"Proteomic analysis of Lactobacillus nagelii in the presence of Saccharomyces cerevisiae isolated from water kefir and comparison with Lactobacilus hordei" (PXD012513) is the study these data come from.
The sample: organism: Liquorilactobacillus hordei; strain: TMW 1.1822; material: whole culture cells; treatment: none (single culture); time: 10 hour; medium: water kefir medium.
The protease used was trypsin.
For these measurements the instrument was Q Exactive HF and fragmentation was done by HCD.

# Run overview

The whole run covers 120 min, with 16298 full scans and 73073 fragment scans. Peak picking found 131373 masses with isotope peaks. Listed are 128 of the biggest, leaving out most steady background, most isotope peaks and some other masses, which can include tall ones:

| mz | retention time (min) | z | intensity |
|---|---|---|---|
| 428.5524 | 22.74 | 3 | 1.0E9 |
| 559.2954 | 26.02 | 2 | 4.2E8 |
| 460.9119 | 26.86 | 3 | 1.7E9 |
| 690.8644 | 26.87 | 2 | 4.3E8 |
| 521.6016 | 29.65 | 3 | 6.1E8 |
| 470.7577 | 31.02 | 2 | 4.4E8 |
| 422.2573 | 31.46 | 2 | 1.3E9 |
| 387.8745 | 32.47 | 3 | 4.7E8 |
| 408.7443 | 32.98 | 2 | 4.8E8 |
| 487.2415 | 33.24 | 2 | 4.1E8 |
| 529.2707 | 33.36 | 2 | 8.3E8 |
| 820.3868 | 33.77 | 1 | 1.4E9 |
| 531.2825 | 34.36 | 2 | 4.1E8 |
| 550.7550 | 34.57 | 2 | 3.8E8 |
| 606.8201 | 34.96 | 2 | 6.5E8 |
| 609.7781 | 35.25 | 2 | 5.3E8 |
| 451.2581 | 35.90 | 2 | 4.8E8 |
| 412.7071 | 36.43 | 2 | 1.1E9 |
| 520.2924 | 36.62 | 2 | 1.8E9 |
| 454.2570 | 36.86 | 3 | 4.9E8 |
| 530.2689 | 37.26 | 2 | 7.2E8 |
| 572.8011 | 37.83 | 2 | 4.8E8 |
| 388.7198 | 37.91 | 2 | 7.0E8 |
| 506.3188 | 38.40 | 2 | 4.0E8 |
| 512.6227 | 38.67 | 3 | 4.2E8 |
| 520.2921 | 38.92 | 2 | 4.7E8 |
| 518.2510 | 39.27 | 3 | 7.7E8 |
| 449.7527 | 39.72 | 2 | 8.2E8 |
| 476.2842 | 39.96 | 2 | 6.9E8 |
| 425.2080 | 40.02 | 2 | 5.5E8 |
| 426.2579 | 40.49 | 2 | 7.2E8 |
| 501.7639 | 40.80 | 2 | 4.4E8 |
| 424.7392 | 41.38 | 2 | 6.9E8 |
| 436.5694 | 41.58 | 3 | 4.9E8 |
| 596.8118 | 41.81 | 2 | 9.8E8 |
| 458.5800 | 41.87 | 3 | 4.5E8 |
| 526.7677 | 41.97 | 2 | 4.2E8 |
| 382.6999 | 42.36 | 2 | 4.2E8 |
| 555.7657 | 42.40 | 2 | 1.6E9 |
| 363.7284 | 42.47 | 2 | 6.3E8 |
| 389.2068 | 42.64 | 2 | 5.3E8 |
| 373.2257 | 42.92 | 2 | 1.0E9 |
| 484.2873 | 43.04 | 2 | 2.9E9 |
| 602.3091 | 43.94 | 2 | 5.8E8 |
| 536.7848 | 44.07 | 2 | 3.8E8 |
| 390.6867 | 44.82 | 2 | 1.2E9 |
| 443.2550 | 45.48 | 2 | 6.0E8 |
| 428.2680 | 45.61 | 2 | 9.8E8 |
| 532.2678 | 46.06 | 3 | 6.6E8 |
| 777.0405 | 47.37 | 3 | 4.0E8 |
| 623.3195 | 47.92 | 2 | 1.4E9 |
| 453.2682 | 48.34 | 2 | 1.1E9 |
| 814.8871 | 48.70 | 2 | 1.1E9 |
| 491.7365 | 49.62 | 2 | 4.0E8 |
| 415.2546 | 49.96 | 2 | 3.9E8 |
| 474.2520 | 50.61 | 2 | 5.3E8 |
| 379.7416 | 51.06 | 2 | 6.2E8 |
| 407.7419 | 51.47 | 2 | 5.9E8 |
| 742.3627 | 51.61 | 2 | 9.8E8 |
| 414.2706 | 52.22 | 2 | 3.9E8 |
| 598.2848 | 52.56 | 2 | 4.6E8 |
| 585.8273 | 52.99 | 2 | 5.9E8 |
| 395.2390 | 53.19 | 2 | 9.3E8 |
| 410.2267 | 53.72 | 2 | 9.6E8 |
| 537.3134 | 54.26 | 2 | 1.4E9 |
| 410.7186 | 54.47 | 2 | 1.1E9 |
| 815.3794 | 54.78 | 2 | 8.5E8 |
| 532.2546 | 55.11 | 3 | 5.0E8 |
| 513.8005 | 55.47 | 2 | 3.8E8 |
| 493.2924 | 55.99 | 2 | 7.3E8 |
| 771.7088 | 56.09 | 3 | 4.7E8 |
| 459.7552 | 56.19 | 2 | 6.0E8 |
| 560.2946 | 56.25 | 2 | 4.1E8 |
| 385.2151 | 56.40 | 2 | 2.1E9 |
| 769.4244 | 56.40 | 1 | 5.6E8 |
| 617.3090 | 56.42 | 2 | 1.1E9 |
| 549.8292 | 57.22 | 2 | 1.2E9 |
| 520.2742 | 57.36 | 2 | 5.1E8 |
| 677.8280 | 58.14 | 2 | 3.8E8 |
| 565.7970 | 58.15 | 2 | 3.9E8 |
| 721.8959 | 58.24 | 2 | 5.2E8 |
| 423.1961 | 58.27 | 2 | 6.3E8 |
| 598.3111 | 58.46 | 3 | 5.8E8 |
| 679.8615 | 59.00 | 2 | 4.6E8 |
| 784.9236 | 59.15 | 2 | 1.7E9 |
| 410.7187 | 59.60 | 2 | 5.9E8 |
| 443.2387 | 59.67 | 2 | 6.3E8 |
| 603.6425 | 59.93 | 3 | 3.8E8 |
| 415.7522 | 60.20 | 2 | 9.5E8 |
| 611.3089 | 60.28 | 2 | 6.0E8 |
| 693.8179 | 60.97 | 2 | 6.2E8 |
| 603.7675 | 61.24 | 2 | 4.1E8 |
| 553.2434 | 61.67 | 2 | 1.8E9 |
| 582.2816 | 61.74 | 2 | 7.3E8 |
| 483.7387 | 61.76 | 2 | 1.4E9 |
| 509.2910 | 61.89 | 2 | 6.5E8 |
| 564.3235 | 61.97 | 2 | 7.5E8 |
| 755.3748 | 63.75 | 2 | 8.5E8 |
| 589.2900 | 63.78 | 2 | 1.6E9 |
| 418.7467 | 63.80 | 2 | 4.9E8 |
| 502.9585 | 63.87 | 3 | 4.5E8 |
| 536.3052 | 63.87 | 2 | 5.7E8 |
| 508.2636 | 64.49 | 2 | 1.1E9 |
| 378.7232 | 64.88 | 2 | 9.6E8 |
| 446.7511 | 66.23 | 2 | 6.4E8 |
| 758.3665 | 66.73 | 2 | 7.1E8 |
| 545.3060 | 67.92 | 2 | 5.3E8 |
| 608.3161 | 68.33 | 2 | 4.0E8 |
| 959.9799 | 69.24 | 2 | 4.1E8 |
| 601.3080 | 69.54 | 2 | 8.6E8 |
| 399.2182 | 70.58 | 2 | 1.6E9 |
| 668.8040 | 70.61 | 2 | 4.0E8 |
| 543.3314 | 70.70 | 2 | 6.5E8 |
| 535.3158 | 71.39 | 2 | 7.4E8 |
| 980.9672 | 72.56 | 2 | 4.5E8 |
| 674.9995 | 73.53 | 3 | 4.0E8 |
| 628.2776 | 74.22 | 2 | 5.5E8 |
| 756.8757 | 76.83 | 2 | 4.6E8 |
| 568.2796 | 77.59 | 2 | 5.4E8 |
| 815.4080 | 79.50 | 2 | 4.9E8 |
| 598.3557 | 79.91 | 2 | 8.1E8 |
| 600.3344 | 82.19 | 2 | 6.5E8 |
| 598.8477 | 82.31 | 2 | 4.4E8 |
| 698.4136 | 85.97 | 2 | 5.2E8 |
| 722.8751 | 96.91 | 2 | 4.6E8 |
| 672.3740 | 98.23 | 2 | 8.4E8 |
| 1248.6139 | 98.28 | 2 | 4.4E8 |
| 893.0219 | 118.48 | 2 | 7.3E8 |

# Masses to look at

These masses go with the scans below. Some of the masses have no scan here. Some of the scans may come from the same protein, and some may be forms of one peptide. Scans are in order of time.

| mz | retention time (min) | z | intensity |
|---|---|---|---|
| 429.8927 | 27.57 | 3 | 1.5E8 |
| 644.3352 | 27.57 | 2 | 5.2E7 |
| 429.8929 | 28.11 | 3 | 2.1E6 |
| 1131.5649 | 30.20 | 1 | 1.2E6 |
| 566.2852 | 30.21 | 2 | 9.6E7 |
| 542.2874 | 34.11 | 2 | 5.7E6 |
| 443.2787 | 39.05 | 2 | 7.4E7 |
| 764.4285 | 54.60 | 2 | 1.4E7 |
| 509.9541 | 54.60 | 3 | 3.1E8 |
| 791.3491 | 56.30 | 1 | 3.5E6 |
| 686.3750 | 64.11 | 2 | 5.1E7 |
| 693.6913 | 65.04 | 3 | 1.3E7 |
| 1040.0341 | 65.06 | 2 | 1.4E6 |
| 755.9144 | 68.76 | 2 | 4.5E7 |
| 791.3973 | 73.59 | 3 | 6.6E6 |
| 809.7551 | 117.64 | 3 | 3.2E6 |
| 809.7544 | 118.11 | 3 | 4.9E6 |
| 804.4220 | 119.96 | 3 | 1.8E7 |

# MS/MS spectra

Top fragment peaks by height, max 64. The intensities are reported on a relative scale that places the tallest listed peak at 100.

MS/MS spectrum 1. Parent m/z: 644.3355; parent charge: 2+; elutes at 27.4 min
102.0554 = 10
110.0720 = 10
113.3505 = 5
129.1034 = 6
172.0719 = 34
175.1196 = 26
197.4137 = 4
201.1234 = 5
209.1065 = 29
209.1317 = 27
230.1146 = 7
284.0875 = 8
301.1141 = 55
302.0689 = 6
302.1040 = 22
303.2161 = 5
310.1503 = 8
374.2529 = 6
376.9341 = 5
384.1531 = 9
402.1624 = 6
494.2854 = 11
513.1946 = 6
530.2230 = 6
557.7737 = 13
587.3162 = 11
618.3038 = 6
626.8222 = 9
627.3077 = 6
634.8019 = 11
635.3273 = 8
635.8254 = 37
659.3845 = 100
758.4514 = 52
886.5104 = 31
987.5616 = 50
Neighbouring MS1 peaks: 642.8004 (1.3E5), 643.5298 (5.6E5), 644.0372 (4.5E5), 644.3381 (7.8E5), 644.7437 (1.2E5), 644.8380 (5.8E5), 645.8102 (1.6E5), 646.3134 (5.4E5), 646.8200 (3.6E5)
Assigned peaks:
659.3845 → y6
301.1141 → b3
758.4514 → y7
987.5616 → y9
635.8254 → prec-NH3^2
172.0719 → b2
886.5104 → y8
175.1196 → y1
587.3162 → y11^2
494.2854 → y9^2
102.0554 → imm. E
384.1531 → b4-H2O
635.3273 → prec-H2O^2
284.0875 → b3-NH3
230.1146 → internal TQ
374.2529 → y3
530.2230 → b5
513.1946 → b5-NH3
402.1624 → b4
303.2161 → y2
Sequences that fit:
  NGETQVGEVAKR (99%)
Source protein: Chaperone protein DnaK (dnaK, A0A3Q8CM07, Liquorilactobacillus hordei)

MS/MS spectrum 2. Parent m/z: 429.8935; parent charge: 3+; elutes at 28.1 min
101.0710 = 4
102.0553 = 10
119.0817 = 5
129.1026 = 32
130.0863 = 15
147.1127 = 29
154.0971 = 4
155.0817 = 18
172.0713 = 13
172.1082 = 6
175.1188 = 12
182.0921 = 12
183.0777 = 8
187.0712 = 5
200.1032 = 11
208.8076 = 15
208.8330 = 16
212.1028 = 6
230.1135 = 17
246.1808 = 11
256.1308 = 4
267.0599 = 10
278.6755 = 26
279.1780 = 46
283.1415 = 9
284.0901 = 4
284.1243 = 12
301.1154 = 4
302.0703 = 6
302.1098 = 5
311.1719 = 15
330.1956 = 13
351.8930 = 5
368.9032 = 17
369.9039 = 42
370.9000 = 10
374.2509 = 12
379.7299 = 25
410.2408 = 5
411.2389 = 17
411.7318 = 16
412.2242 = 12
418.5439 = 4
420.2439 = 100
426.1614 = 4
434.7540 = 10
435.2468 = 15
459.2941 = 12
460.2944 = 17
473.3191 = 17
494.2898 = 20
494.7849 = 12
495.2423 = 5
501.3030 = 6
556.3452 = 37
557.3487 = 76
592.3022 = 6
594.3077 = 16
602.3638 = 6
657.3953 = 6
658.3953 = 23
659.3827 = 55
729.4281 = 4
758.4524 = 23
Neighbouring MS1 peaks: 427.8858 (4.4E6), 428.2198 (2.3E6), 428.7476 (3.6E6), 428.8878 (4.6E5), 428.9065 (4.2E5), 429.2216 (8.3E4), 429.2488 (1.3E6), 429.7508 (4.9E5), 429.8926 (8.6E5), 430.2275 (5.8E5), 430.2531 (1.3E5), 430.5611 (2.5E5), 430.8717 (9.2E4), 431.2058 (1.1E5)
The same neutral mass as scan 1, in a different charge state. Recurring here: scan 1's b2, b3, y1, y3, y6 and y7.
Assigned peaks:
659.3827 → y6
379.7299 → y7^2
758.4524 → y7
473.3191 → y4
435.2468 → y8-NH3^2
330.1956 → y6^2
172.0713 → b2
175.1188 → y1
374.2509 → y3
102.0553 → imm. E
434.7540 → y8-H2O^2
602.3638 → y5
101.0710 → imm. Q
284.0901 → b3-NH3
301.1154 → b3
Sequences that fit:
  NGETQVGEVAKR (99%)
Source protein: Chaperone protein DnaK (dnaK, A0A3Q8CM07, Liquorilactobacillus hordei)

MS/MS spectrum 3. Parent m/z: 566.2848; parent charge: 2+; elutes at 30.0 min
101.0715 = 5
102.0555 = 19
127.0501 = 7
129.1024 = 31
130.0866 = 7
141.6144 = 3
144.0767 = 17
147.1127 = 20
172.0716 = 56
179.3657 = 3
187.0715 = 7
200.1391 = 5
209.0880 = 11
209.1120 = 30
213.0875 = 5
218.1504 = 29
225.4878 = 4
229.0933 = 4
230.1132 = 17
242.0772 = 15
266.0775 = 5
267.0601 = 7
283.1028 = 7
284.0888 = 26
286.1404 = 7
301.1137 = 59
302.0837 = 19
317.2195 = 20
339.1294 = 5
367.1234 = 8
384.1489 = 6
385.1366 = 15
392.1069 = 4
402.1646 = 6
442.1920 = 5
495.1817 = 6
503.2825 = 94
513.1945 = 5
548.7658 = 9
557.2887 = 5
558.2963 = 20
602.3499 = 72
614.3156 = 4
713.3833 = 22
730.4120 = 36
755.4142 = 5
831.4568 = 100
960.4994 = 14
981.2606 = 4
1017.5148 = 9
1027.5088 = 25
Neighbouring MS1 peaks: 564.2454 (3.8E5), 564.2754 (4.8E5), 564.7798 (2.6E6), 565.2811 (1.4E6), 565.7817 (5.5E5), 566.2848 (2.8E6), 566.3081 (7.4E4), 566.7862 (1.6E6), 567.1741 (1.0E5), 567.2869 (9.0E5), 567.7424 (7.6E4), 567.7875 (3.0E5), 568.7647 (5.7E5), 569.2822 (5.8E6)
Compared with scan 1, this peptide measures about 156.10 Da lighter. The peaks in common include that scan's b2, b3 and b4. Shifted by that mass: scan 1's y2 to 147.1127 (y1 here), y3 to 218.1504 (y2 here), y6 to 503.2825 (y5 here), y7 to 602.3499 (y6 here), y8 to 730.4120 (y7 here).
Assigned peaks:
831.4568 → y8
503.2825 → y5
602.3499 → y6
301.1137 → b3
172.0716 → b2
730.4120 → y7
129.1024 → y1-H2O
218.1504 → y2
284.0888 → b3-NH3
713.3833 → y7-NH3
317.2195 → y3
147.1127 → y1
102.0555 → imm. E
230.1132 → internal TQ
144.0767 → a2
385.1366 → b4-NH3
960.4994 → y9
1017.5148 → y10
130.0866 → y1-NH3
286.1404 → internal VGE
187.0715 → internal GE
283.1028 → b3-H2O
384.1489 → b4-H2O
402.1646 → b4
200.1391 → y2-H2O
513.1945 → b5-NH3
101.0715 → imm. Q
Sequences that fit:
  NGETQVGEVAK (99%)
Source protein: Chaperone protein DnaK (dnaK, A0A3Q8CM07, Liquorilactobacillus hordei)

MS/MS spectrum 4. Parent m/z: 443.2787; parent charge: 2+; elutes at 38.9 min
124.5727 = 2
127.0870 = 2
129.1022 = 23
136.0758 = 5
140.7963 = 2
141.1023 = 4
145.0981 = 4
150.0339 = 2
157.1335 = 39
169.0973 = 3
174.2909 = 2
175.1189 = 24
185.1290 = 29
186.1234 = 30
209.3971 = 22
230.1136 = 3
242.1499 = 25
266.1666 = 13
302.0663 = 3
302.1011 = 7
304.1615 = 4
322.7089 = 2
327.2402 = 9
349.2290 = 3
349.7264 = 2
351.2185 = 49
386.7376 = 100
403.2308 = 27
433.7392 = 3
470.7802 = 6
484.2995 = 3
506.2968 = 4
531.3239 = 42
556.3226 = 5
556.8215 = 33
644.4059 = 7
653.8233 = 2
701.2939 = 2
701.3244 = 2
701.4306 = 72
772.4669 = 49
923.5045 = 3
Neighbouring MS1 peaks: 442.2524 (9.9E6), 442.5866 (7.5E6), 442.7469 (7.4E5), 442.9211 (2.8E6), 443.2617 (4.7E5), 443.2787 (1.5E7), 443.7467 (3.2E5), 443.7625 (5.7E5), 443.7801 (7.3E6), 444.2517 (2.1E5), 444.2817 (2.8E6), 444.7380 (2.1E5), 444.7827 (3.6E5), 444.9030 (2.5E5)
Assigned peaks:
386.7376 → y7^2
701.4306 → y6
772.4669 → y7
351.2185 → y6^2
531.3239 → y4
157.1335 → a2
185.1290 → b2
403.2308 → y3
242.1499 → b3
175.1189 → y1
266.1666 → y4^2
644.4059 → y5
304.1615 → y2
322.7089 → y5^2
Sequences that fit:
  IAGLKVER (99%)
Source protein: Chaperone protein DnaK (dnaK, A0A3Q8CM07, Liquorilactobacillus hordei)

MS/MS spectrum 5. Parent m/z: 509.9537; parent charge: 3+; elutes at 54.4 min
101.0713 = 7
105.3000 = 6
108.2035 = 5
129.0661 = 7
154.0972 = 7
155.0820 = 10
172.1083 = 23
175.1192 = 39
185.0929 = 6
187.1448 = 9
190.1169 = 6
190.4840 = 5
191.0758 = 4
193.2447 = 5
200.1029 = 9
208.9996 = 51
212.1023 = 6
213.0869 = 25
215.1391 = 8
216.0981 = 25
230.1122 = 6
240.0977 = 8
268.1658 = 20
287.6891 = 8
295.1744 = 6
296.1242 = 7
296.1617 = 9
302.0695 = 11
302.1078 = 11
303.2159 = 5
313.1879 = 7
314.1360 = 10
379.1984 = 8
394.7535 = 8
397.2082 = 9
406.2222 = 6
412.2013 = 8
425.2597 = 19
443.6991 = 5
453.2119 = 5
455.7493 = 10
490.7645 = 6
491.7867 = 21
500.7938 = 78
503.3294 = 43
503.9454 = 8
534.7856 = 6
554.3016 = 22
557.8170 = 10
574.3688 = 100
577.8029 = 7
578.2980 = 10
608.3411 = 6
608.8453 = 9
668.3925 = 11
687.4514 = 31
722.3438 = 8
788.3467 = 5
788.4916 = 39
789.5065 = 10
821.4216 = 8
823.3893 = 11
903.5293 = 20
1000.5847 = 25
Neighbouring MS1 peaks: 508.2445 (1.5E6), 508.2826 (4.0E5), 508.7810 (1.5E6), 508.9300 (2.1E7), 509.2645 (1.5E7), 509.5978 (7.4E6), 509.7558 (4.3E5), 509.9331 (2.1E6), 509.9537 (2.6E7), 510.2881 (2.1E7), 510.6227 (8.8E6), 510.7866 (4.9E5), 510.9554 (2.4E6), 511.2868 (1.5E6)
Assigned peaks:
574.3688 → y5
500.7938 → y9^2
503.3294 → y4
788.4916 → y7
175.1192 → y1
687.4514 → y6
1000.5847 → y9
216.0981 → internal TN
213.0869 → internal PD
172.1083 → a2
491.7867 → y9-H2O^2
903.5293 → y8
823.3893 → b8-H2O
314.1360 → internal PDT
557.8170 → y10^2
187.1448 → internal IT-CO
296.1617 → b3-NH3
608.8453 → y11^2 iso1
200.1029 → b2
397.2082 → b4-NH3
503.9454 → prec-H2O^3
287.6891 → y5^2
722.3438 → b7-H2O
394.7535 → y7^2
215.1391 → internal IT
101.0713 → a1
313.1879 → b3
296.1242 → internal PDT-H2O
212.1023 → internal NP
608.3411 → y11^2
295.1744 → b3-H2O
185.0929 → internal PD-CO
303.2159 → y2
Sequences that fit:
  QAITNPDTIASIKR (99%)
Source protein: Chaperone protein DnaK (dnaK, A0A3Q8CM07, Liquorilactobacillus hordei)

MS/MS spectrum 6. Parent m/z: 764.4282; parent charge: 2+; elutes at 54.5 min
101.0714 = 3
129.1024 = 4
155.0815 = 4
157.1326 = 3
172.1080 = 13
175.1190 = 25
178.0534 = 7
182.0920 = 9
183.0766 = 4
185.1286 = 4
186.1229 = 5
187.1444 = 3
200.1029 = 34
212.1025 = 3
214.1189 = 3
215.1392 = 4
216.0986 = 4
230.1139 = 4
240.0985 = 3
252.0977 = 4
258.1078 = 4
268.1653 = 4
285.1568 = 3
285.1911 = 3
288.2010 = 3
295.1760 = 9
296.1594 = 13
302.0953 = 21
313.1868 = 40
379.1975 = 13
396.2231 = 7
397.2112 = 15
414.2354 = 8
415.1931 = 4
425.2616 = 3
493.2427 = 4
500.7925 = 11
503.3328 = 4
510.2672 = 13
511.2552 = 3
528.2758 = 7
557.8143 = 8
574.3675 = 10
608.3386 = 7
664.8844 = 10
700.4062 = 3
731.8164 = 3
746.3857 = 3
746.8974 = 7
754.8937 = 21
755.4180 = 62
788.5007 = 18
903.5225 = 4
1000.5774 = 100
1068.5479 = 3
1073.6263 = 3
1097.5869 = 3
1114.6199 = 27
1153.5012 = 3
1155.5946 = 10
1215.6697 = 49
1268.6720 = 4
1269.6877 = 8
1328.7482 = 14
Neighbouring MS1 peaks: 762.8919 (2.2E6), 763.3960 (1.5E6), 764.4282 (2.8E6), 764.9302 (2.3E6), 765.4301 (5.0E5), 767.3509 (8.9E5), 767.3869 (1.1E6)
Same neutral mass as scan 5, in a different charge state and at about the same time. Shared peaks include scan 5's y4, y5, y7, y8, y9, y9^2, y10^2 and y11^2.
Assigned peaks:
1000.5774 → y9
755.4180 → prec-H2O^2
1215.6697 → y11
313.1868 → b3
200.1029 → b2
1114.6199 → y10
175.1190 → y1
788.5007 → y7
397.2112 → b4-NH3
1328.7482 → y12
510.2672 → b5-H2O
296.1594 → b3-NH3
172.1080 → a2
500.7925 → y9^2
664.8844 → y12^2
574.3675 → y5
295.1760 → b3-H2O
182.0920 → b2-H2O
557.8143 → y10^2
414.2354 → b4
396.2231 → b4-H2O
528.2758 → b5
608.3386 → y11^2
185.1286 → internal AI
216.0986 → internal TN
183.0766 → b2-NH3
503.3328 → y4
903.5225 → y8
215.1392 → internal IT
511.2552 → b5-NH3
285.1911 → a3
101.0714 → a1
187.1444 → internal IT-CO
1097.5869 → y10-NH3
157.1326 → internal AI-CO
212.1025 → internal NP
Sequences that fit:
  QAITNPDTIASIKR (99%)
Source protein: Chaperone protein DnaK (dnaK, A0A3Q8CM07, Liquorilactobacillus hordei)

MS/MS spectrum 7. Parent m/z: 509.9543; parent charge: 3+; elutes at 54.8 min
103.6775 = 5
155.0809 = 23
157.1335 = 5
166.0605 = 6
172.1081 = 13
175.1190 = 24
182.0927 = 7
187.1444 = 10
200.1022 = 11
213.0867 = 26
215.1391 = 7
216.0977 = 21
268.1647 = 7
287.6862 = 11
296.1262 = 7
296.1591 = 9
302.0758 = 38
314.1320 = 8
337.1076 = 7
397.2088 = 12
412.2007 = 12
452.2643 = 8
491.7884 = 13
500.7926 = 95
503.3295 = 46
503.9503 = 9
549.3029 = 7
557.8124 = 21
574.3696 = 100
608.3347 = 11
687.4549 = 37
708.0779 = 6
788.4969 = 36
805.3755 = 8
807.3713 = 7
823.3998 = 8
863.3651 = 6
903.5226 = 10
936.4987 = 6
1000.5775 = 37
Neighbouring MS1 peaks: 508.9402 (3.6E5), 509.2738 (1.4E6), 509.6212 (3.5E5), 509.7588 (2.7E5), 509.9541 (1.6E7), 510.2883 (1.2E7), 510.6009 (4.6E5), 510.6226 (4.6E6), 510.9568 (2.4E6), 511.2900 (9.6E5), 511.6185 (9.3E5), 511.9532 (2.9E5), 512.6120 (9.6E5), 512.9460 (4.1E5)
Same neutral mass as scan 6, at another charge and at about the same time. Recurring here: scan 6's y4, y5, y7, y8, y9, y9^2, y10^2 and y11^2.
Assigned peaks:
574.3696 → y5
500.7926 → y9^2
503.3295 → y4
1000.5775 → y9
687.4549 → y6
788.4969 → y7
213.0867 → internal PD
175.1190 → y1
557.8124 → y10^2
216.0977 → internal TN
491.7884 → y9-H2O^2
172.1081 → a2
397.2088 → b4-NH3
608.3347 → y11^2
200.1022 → b2
287.6862 → y5^2
187.1444 → internal IT-CO
903.5226 → y8
296.1591 → b3-NH3
503.9503 → prec-H2O^3
823.3998 → b8-H2O
314.1320 → internal PDT
452.2643 → y8^2
182.0927 → b2-H2O
215.1391 → internal IT
549.3029 → y10-NH3^2
Sequences that fit:
  QAITNPDTIASIKR (99%)
Source protein: Chaperone protein DnaK (dnaK, A0A3Q8CM07, Liquorilactobacillus hordei)

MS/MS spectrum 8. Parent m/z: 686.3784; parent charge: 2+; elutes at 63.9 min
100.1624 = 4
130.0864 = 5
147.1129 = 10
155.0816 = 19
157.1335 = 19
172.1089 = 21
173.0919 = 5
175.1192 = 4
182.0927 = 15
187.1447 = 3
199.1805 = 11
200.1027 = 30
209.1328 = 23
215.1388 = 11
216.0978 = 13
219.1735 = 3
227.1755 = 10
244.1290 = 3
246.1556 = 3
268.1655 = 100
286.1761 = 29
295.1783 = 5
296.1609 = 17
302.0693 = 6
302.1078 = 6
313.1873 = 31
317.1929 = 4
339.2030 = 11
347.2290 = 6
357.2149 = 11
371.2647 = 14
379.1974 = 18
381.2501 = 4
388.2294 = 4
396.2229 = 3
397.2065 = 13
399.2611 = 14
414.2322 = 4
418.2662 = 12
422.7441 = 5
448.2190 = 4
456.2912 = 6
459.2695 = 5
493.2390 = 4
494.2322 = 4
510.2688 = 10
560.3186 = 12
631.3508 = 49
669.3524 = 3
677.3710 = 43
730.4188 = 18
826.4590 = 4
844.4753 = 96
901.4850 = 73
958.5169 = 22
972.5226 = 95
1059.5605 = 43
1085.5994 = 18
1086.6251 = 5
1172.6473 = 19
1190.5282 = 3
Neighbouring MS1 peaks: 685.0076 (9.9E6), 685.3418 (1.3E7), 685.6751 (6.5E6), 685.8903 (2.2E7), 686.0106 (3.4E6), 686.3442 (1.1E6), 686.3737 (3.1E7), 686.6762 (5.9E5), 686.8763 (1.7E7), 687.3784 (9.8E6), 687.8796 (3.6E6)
Relative to scan 5, the neutral mass is about 156.10 Da lighter. Shared peaks include scan 5's b2 and b3. Moved by the same mass, divided by the ion's charge: scan 5's y2 to 147.1129 (y1 here), y4 to 347.2290 (y3 here), y5 to 418.2662 (y4 here), y9 to 844.4753 (y8 here), y9^2 to 422.7441 (y8^2 here).
Assigned peaks:
844.4753 → y8
1059.5605 → y10
677.3710 → prec-H2O^2
313.1873 → b3
200.1027 → b2
958.5169 → y9
172.1089 → a2
1172.6473 → y11
296.1609 → b3-NH3
182.0927 → b2-H2O
397.2065 → b4-NH3
418.2662 → y4
147.1129 → y1
510.2688 → b5-H2O
347.2290 → y3
422.7441 → y8^2
295.1783 → b3-H2O
130.0864 → y1-NH3
414.2322 → b4
826.4590 → y8-H2O
396.2229 → b4-H2O
Sequences that fit:
  QAITNPDTIASIK (99%)
Source protein: Chaperone protein DnaK (dnaK, A0A3Q8CM07, Liquorilactobacillus hordei)
Further peaks fit a co-eluting peptide: ATLIAGNVATAAAAR [z=2] - b2 173.0919, y1 175.1192, y2 246.1556, b3 286.1761, y3 317.1929, y4 388.2294, b4 399.2611, y5 459.2695, y6 560.3186, y7 631.3508, y8 730.4188, y10 901.4850, y11 972.5226, y12 1085.5994

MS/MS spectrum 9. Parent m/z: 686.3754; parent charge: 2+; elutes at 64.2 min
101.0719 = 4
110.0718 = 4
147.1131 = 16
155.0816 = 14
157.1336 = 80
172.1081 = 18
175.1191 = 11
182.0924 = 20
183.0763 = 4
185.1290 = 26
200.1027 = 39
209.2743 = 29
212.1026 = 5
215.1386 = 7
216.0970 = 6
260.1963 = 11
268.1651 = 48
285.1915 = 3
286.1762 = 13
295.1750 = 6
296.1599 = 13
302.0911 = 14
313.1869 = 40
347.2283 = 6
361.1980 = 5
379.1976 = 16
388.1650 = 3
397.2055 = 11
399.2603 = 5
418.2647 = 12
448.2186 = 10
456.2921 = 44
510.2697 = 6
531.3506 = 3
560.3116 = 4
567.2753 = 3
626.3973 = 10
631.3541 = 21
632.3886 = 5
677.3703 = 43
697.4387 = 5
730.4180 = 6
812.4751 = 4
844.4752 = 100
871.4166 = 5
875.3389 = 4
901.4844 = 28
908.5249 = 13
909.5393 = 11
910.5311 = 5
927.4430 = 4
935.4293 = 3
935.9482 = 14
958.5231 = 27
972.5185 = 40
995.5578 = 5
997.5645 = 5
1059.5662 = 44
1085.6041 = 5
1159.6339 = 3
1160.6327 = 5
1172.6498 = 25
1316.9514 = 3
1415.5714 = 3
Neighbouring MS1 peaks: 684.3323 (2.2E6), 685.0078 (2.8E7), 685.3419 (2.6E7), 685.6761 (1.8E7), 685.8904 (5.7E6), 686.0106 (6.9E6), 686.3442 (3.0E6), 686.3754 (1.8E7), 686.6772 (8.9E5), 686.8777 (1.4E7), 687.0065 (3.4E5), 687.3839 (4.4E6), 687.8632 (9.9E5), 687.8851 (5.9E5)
The same precursor as scan 8 and at about the same time. Recurring here: scan 8's b3, y1, y3, y4, y8, y9, y10 and y11.
Assigned peaks:
844.4752 → y8
157.1336 → internal AI-CO
1059.5662 → y10
677.3703 → prec-H2O^2
313.1869 → b3
200.1027 → b2
958.5231 → y9
185.1290 → internal AI
1172.6498 → y11
182.0924 → b2-H2O
172.1081 → a2
147.1131 → y1
296.1599 → b3-NH3
418.2647 → y4
397.2055 → b4-NH3
260.1963 → y2
215.1386 → internal IT
510.2697 → b5-H2O
216.0970 → internal TN
347.2283 → y3
295.1750 → b3-H2O
212.1026 → internal NP
101.0719 → a1
183.0763 → b2-NH3
285.1915 → a3
531.3506 → y5
Sequences that fit:
  QAITNPDTIASIK (99%)
Source protein: Chaperone protein DnaK (dnaK, A0A3Q8CM07, Liquorilactobacillus hordei)
Further peaks fit a co-eluting peptide: ATLIAGNVATAAAAR [z=2] - y1 175.1191, b3 286.1762, b4 399.2603, y6 560.3116, y7 631.3541, y8 730.4180, y10 901.4844, y11 972.5185, y12 1085.6041

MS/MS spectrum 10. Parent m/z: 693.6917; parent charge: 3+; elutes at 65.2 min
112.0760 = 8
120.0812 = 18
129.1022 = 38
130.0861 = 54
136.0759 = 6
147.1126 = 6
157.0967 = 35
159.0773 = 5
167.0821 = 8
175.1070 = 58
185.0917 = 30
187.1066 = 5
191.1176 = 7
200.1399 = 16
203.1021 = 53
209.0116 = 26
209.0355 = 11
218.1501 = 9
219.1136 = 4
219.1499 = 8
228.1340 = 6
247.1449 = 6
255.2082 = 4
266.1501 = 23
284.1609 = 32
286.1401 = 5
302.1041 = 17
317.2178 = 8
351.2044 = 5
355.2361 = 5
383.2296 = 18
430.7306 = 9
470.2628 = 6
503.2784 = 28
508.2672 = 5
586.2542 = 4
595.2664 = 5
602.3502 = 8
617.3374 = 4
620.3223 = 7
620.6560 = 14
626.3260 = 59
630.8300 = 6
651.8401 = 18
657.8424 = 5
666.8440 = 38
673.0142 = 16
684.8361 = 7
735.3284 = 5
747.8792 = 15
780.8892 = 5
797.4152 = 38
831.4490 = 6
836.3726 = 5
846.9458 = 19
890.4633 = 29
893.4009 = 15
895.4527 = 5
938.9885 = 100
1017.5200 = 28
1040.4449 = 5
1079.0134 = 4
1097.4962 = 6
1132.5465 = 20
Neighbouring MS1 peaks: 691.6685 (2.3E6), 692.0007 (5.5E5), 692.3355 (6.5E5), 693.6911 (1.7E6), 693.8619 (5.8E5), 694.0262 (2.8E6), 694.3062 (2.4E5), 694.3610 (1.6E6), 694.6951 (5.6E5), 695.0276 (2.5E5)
Against scan 3, this peptide measures about 947.50 Da heavier. Recurring here: scan 3's y1, y2, y3, y5, y6, y8 and y10.
Assigned peaks:
938.9885 → y18^2
626.3260 → y18^3
175.1070 → a2
130.0861 → y1-NH3
203.1021 → b2
797.4152 → y15^2
129.1022 → y1-H2O
157.0967 → internal VG
284.1609 → internal PSV
185.0917 → b2-H2O
890.4633 → y17^2
503.2784 → y5
1017.5200 → y10
266.1501 → internal PSV-H2O
1132.5465 → y11
846.9458 → y16^2
383.2296 → internal PSVV
120.0812 → imm. F
200.1399 → y2-H2O
747.8792 → y14^2
218.1501 → y2
317.2178 → y3
602.3502 → y6
470.2628 → internal PSVVS
831.4490 → y8
630.8300 → y12^2
228.1340 → internal QV
147.1126 → y1
286.1401 → internal TPS
187.1066 → internal SV
Sequences that fit:
  TTPSVVSFKN[Deamidated]GETQVGEVAK (99%)
Source protein: Chaperone protein DnaK (dnaK, A0A3Q8CM07, Liquorilactobacillus hordei)

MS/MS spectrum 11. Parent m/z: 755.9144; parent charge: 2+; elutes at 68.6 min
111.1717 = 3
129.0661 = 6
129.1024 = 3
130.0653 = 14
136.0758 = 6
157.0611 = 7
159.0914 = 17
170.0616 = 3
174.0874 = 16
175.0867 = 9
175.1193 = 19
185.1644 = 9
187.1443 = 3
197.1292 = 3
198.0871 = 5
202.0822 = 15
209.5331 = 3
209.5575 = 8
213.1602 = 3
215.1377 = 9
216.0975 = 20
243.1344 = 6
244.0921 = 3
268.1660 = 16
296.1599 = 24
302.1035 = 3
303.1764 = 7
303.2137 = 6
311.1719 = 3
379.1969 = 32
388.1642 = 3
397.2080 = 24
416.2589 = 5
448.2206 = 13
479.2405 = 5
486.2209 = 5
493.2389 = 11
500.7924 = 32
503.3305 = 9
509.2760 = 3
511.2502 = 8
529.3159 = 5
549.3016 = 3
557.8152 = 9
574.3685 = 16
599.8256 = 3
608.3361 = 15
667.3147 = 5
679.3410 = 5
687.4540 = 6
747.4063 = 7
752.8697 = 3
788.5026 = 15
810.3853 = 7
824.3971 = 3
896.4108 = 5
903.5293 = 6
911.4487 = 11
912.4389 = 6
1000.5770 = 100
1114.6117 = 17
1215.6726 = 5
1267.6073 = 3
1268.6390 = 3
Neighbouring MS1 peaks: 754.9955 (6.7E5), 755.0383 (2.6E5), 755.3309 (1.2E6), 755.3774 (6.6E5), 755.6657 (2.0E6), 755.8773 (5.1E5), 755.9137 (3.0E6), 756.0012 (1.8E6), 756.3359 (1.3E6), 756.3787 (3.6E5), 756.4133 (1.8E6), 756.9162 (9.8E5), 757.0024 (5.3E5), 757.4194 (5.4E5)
Relative to scan 5, the neutral mass is about 17.03 Da lighter. Recurring here: scan 5's y5, y6, y7, y8, y9, y9^2, y10^2 and y11^2. Moved by the same mass: scan 5's b3 to 296.1599.
Assigned peaks:
1000.5770 → y9
500.7924 → y9^2
379.1969 → b4-H2O
296.1599 → b3
397.2080 → b4
216.0975 → internal TN
175.1193 → y1
1114.6117 → y10
574.3685 → y5
268.1660 → a3
608.3361 → y11^2
788.5026 → y7
493.2389 → b5-H2O
503.3305 → y4
215.1377 → internal IT
557.8152 → y10^2
511.2502 → b5
747.4063 → prec-NH3^2
903.5293 → y8
687.4540 → y6
303.2137 → y2
1215.6726 → y11
198.0871 → internal TN-H2O
197.1292 → internal IT-H2O
549.3016 → y10-NH3^2
187.1443 → internal IT-CO
599.8256 → y11-NH3^2
Sequences that fit:
  [Gln->pyro-Glu]-QAITNPDTIASIKR (99%)
Source protein: Chaperone protein DnaK (dnaK, A0A3Q8CM07, Liquorilactobacillus hordei)

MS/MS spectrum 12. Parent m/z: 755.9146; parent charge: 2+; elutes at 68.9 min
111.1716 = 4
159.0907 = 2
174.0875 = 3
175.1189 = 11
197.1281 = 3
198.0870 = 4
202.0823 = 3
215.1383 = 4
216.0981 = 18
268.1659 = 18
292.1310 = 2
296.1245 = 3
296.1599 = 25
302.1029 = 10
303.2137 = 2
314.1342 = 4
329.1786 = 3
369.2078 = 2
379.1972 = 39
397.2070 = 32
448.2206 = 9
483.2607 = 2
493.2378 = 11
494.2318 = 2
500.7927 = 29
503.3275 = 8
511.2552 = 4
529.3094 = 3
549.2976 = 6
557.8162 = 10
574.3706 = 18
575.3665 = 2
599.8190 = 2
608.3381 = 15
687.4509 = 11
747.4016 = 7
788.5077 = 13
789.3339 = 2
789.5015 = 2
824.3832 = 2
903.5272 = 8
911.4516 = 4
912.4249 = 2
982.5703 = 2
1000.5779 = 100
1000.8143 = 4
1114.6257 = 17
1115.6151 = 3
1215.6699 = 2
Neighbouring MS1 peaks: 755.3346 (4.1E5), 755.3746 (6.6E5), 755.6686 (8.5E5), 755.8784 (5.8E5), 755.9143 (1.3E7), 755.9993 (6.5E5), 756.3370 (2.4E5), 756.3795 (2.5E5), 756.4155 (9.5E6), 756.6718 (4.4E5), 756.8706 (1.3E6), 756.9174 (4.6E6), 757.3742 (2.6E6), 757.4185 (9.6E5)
Same precursor as scan 11 and at about the same time. Recurring here: scan 11's y7, y8, y9, y9^2, y10, y10^2, y11 and y11^2.
Assigned peaks:
1000.5779 → y9
379.1972 → b4-H2O
397.2070 → b4
500.7927 → y9^2
296.1599 → b3
574.3706 → y5
268.1659 → a3
216.0981 → internal TN
1114.6257 → y10
608.3381 → y11^2
788.5077 → y7
493.2378 → b5-H2O
175.1189 → y1
687.4509 → y6
557.8162 → y10^2
903.5272 → y8
503.3275 → y4
747.4016 → prec-NH3^2
549.2976 → y10-NH3^2
198.0870 → internal TN-H2O
511.2552 → b5
314.1342 → internal PDT
215.1383 → internal IT
197.1281 → internal IT-H2O
296.1245 → internal PDT-H2O
303.2137 → y2
1215.6699 → y11
824.3832 → b8
599.8190 → y11-NH3^2
982.5703 → y9-H2O
Sequences that fit:
  [Gln->pyro-Glu]-QAITNPDTIASIKR (99%)
Source protein: Chaperone protein DnaK (dnaK, A0A3Q8CM07, Liquorilactobacillus hordei)

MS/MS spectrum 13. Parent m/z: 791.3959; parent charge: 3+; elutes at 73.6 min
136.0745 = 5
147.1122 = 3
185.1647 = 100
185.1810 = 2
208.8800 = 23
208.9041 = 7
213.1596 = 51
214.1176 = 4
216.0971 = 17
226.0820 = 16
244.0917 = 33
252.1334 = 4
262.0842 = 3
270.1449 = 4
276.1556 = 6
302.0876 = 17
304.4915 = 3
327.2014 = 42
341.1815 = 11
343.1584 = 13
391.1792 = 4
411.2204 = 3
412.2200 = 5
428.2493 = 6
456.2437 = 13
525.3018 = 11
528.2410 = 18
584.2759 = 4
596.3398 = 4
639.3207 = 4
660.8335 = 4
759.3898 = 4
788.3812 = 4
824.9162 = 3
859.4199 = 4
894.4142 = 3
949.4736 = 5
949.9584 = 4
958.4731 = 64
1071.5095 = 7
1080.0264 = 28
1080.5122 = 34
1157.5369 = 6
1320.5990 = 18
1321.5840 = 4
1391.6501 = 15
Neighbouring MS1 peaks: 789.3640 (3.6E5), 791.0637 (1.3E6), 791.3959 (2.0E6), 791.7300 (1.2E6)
Assigned peaks:
185.1647 → a2
958.4731 → y18^2
213.1596 → b2
327.2014 → b3
244.0917 → internal NE
1080.0264 → y20^2
1320.5990 → y11
528.2410 → y4
216.0971 → internal NE-CO
226.0820 → internal NE-H2O
1391.6501 → y12
343.1584 → internal VNE
456.2437 → b4
341.1815 → internal PTAA
525.3018 → internal PTAAAL
1071.5095 → y20-NH3^2
276.1556 → y2
428.2493 → a4
1157.5369 → y10
949.4736 → y18-H2O^2
412.2200 → internal PTAAA
136.0745 → imm. Y
859.4199 → y16^2
214.1176 → internal VN
788.3812 → y14^2
270.1449 → internal PTA
949.9584 → y18-NH3^2
391.1792 → y3
252.1334 → internal PTA-H2O
147.1122 → y1
Sequences that fit:
  IVNEPTAAALAYGLDKTDHDEK picked at isotope +1 (99%)
Source protein: Chaperone protein DnaK (dnaK, A0A3Q8CM07, Liquorilactobacillus hordei)

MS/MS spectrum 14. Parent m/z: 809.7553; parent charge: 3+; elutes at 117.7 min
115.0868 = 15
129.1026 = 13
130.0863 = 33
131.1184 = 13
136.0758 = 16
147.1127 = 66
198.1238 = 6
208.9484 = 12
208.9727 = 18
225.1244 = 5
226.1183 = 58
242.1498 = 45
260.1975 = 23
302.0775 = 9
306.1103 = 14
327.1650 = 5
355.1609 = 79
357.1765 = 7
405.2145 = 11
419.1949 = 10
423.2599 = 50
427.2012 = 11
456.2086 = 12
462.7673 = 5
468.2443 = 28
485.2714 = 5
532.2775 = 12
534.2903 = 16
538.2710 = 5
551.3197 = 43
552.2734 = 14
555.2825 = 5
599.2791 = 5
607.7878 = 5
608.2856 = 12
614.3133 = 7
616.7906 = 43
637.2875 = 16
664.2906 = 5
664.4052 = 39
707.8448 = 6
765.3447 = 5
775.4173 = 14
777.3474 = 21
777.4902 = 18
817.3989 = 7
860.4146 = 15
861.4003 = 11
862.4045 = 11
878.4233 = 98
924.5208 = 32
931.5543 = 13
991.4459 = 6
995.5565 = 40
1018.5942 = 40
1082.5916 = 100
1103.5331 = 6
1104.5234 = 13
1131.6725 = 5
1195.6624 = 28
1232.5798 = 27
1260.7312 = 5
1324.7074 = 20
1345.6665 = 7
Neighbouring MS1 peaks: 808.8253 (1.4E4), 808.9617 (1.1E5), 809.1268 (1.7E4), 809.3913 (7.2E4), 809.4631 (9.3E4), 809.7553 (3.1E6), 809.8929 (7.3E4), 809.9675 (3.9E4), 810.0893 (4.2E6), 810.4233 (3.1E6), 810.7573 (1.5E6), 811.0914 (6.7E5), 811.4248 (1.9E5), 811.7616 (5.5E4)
Assigned peaks:
1082.5916 → y9
878.4233 → b7
355.1609 → internal PQE
147.1127 → y1
226.1183 → internal PQ
423.2599 → y3
242.1498 → b2
551.3197 → y4
616.7906 → b10^2
1018.5942 → y9-CH4SO
995.5565 → y8
664.4052 → y5
130.0863 → y1-NH3
924.5208 → y7
468.2443 → b4-NH3
1195.6624 → y10
1232.5798 → b10
260.1975 → y2
1324.7074 → y11
777.4902 → y6
534.2903 → y4-NH3
136.0758 → imm. Y
860.4146 → b7-H2O
775.4173 → y13^2
552.2734 → b9^2
306.1103 → internal SAM[Oxidation]
931.5543 → y8-CH4SO
129.1026 → y1-H2O
456.2086 → internal TPQE
608.2856 → b10-NH3^2
405.2145 → internal LQY
862.4045 → b7-NH3 iso1
861.4003 → b7-NH3
419.1949 → internal ISAM[Oxidation]
1345.6665 → b11
357.1765 → b3
614.3133 → b5
198.1238 → internal PQ-CO
1103.5331 → b9
707.8448 → b12-H2O^2
225.1244 → b2-NH3
327.1650 → internal TPQ
462.7673 → y7^2
485.2714 → b4
607.7878 → b10-H2O^2
1131.6725 → y10-CH4SO
Sequences that fit:
  IQDKEYTPQEISAM[Oxidation]ILQYIK (99%)
Source protein: Chaperone protein DnaK (dnaK, A0A3Q8CM07, Liquorilactobacillus hordei)

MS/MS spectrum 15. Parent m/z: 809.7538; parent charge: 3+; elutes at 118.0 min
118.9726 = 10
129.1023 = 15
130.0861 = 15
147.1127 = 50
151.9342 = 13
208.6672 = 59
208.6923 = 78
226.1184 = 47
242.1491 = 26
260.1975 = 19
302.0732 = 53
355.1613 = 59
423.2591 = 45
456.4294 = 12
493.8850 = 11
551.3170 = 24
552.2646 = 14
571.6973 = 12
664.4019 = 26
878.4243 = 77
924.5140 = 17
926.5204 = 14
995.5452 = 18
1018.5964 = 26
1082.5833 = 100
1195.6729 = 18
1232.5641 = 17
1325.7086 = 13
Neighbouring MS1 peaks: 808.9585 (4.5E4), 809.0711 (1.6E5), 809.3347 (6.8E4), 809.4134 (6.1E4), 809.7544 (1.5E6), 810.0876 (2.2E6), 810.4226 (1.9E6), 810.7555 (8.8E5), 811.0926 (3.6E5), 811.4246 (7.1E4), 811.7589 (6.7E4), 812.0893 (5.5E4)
The same precursor as scan 14 and at about the same time. Recurring here: scan 14's y2, y3, y4, y5, y7, y8, y9 and y10.
Assigned peaks:
1082.5833 → y9
878.4243 → b7
355.1613 → internal PQE
147.1127 → y1
226.1184 → internal PQ
423.2591 → y3
242.1491 → b2
664.4019 → y5
1018.5964 → y9-CH4SO
551.3170 → y4
260.1975 → y2
1195.6729 → y10
995.5452 → y8
1232.5641 → b10
924.5140 → y7
129.1023 → y1-H2O
130.0861 → y1-NH3
552.2646 → b9^2
Sequences that fit:
  IQDKEYTPQEISAM[Oxidation]ILQYIK (99%)
Source protein: Chaperone protein DnaK (dnaK, A0A3Q8CM07, Liquorilactobacillus hordei)

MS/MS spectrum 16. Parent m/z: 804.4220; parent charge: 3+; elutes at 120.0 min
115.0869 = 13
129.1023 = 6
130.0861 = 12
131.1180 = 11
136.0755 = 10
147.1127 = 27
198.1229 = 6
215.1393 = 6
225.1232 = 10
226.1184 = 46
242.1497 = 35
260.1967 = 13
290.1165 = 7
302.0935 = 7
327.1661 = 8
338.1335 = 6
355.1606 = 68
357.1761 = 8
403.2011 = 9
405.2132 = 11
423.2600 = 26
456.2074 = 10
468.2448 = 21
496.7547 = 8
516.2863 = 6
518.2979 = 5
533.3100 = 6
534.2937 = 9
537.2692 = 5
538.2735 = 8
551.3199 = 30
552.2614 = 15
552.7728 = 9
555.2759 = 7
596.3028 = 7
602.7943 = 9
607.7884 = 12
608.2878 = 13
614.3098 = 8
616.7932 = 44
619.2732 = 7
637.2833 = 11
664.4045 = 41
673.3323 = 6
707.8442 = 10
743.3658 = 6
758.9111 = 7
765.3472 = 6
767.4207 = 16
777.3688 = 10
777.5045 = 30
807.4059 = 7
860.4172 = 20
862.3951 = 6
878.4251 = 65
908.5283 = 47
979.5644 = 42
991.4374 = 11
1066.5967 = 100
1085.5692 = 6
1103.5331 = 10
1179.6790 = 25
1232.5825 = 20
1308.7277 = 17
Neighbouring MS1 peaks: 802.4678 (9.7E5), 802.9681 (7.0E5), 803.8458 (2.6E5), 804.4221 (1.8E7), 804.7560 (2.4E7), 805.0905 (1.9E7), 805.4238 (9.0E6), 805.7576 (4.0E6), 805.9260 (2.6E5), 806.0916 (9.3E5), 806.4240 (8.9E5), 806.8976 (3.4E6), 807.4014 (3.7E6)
Relative to scan 15, the neutral mass is about 16.00 Da lighter. Shared peaks include scan 15's b2, b7, b10, y1, y2, y3, y4 and y5. Moved by the same mass: that scan's y7 to 908.5283, y8 to 979.5644, y9 to 1066.5967, y10 to 1179.6790.
Assigned peaks:
1066.5967 → y9
355.1606 → internal PQE
878.4251 → b7
908.5283 → y7
226.1184 → internal PQ
616.7932 → b10^2
979.5644 → y8
664.4045 → y5
242.1497 → b2
551.3199 → y4
147.1127 → y1
423.2600 → y3
1179.6790 → y10
468.2448 → b4-NH3
1232.5825 → b10
860.4172 → b7-H2O
1308.7277 → y11
767.4207 → y13^2
608.2878 → b10-H2O^2 iso1
260.1967 → y2
607.7884 → b10-H2O^2
130.0861 → y1-NH3
405.2132 → internal LQY
136.0755 → imm. Y
707.8442 → b12-H2O^2
225.1232 → b2-NH3
1103.5331 → b9
456.2074 → internal TPQE
534.2937 → y4-NH3
403.2011 → internal ISAM
357.1761 → b3
614.3098 → b5
327.1661 → internal TPQ
555.2759 → internal PQEIS
758.9111 → y13-NH3^2
290.1165 → internal SAM
596.3028 → b5-H2O
533.3100 → y4-H2O
673.3323 → b11^2
129.1023 → y1-H2O
198.1229 → internal PQ-CO
1085.5692 → y18^2
743.3658 → b13-H2O^2
518.2979 → internal ILQY
Sequences that fit:
  IQDKEYTPQEISAMILQYIK (99%)
Source protein: Chaperone protein DnaK (dnaK, A0A3Q8CM07, Liquorilactobacillus hordei)

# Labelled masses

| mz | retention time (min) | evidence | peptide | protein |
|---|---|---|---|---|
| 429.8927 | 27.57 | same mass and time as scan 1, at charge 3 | NGETQVGEVAKR | dnaK |
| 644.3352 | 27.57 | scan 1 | NGETQVGEVAKR | dnaK |
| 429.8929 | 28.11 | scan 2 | NGETQVGEVAKR | dnaK |
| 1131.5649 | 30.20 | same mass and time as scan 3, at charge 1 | NGETQVGEVAK | dnaK |
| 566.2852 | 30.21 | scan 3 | NGETQVGEVAK | dnaK |
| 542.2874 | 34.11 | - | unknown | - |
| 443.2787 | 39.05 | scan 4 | IAGLKVER | dnaK |
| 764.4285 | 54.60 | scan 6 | QAITNPDTIASIKR | dnaK |
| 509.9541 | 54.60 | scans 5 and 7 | QAITNPDTIASIKR | dnaK |
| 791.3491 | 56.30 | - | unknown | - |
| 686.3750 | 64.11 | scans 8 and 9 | QAITNPDTIASIK | dnaK |
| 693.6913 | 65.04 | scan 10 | TTPSVVSFKN[Deamidated]GETQVGEVAK | dnaK |
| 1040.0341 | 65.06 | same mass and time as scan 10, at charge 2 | TTPSVVSFKN[Deamidated]GETQVGEVAK | dnaK |
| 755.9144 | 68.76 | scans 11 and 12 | [Gln->pyro-Glu]-QAITNPDTIASIKR | dnaK |
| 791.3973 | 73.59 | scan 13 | IVNEPTAAALAYGLDKTDHDEK picked at isotope +1 | dnaK |
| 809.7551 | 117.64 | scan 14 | IQDKEYTPQEISAM[Oxidation]ILQYIK | dnaK |
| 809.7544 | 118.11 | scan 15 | IQDKEYTPQEISAM[Oxidation]ILQYIK | dnaK |
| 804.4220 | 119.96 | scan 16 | IQDKEYTPQEISAMILQYIK | dnaK |

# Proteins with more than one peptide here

- Scans 1, 2, 3, 4, 5, 6, 7, 8, 9, 10, 11, 12, 13, 14, 15 and 16: 8 peptides of Chaperone protein DnaK (dnaK, A0A3Q8CM07, Liquorilactobacillus hordei). These scans cover residues 35-69, 80-99 and 135-164 of its 615 residues.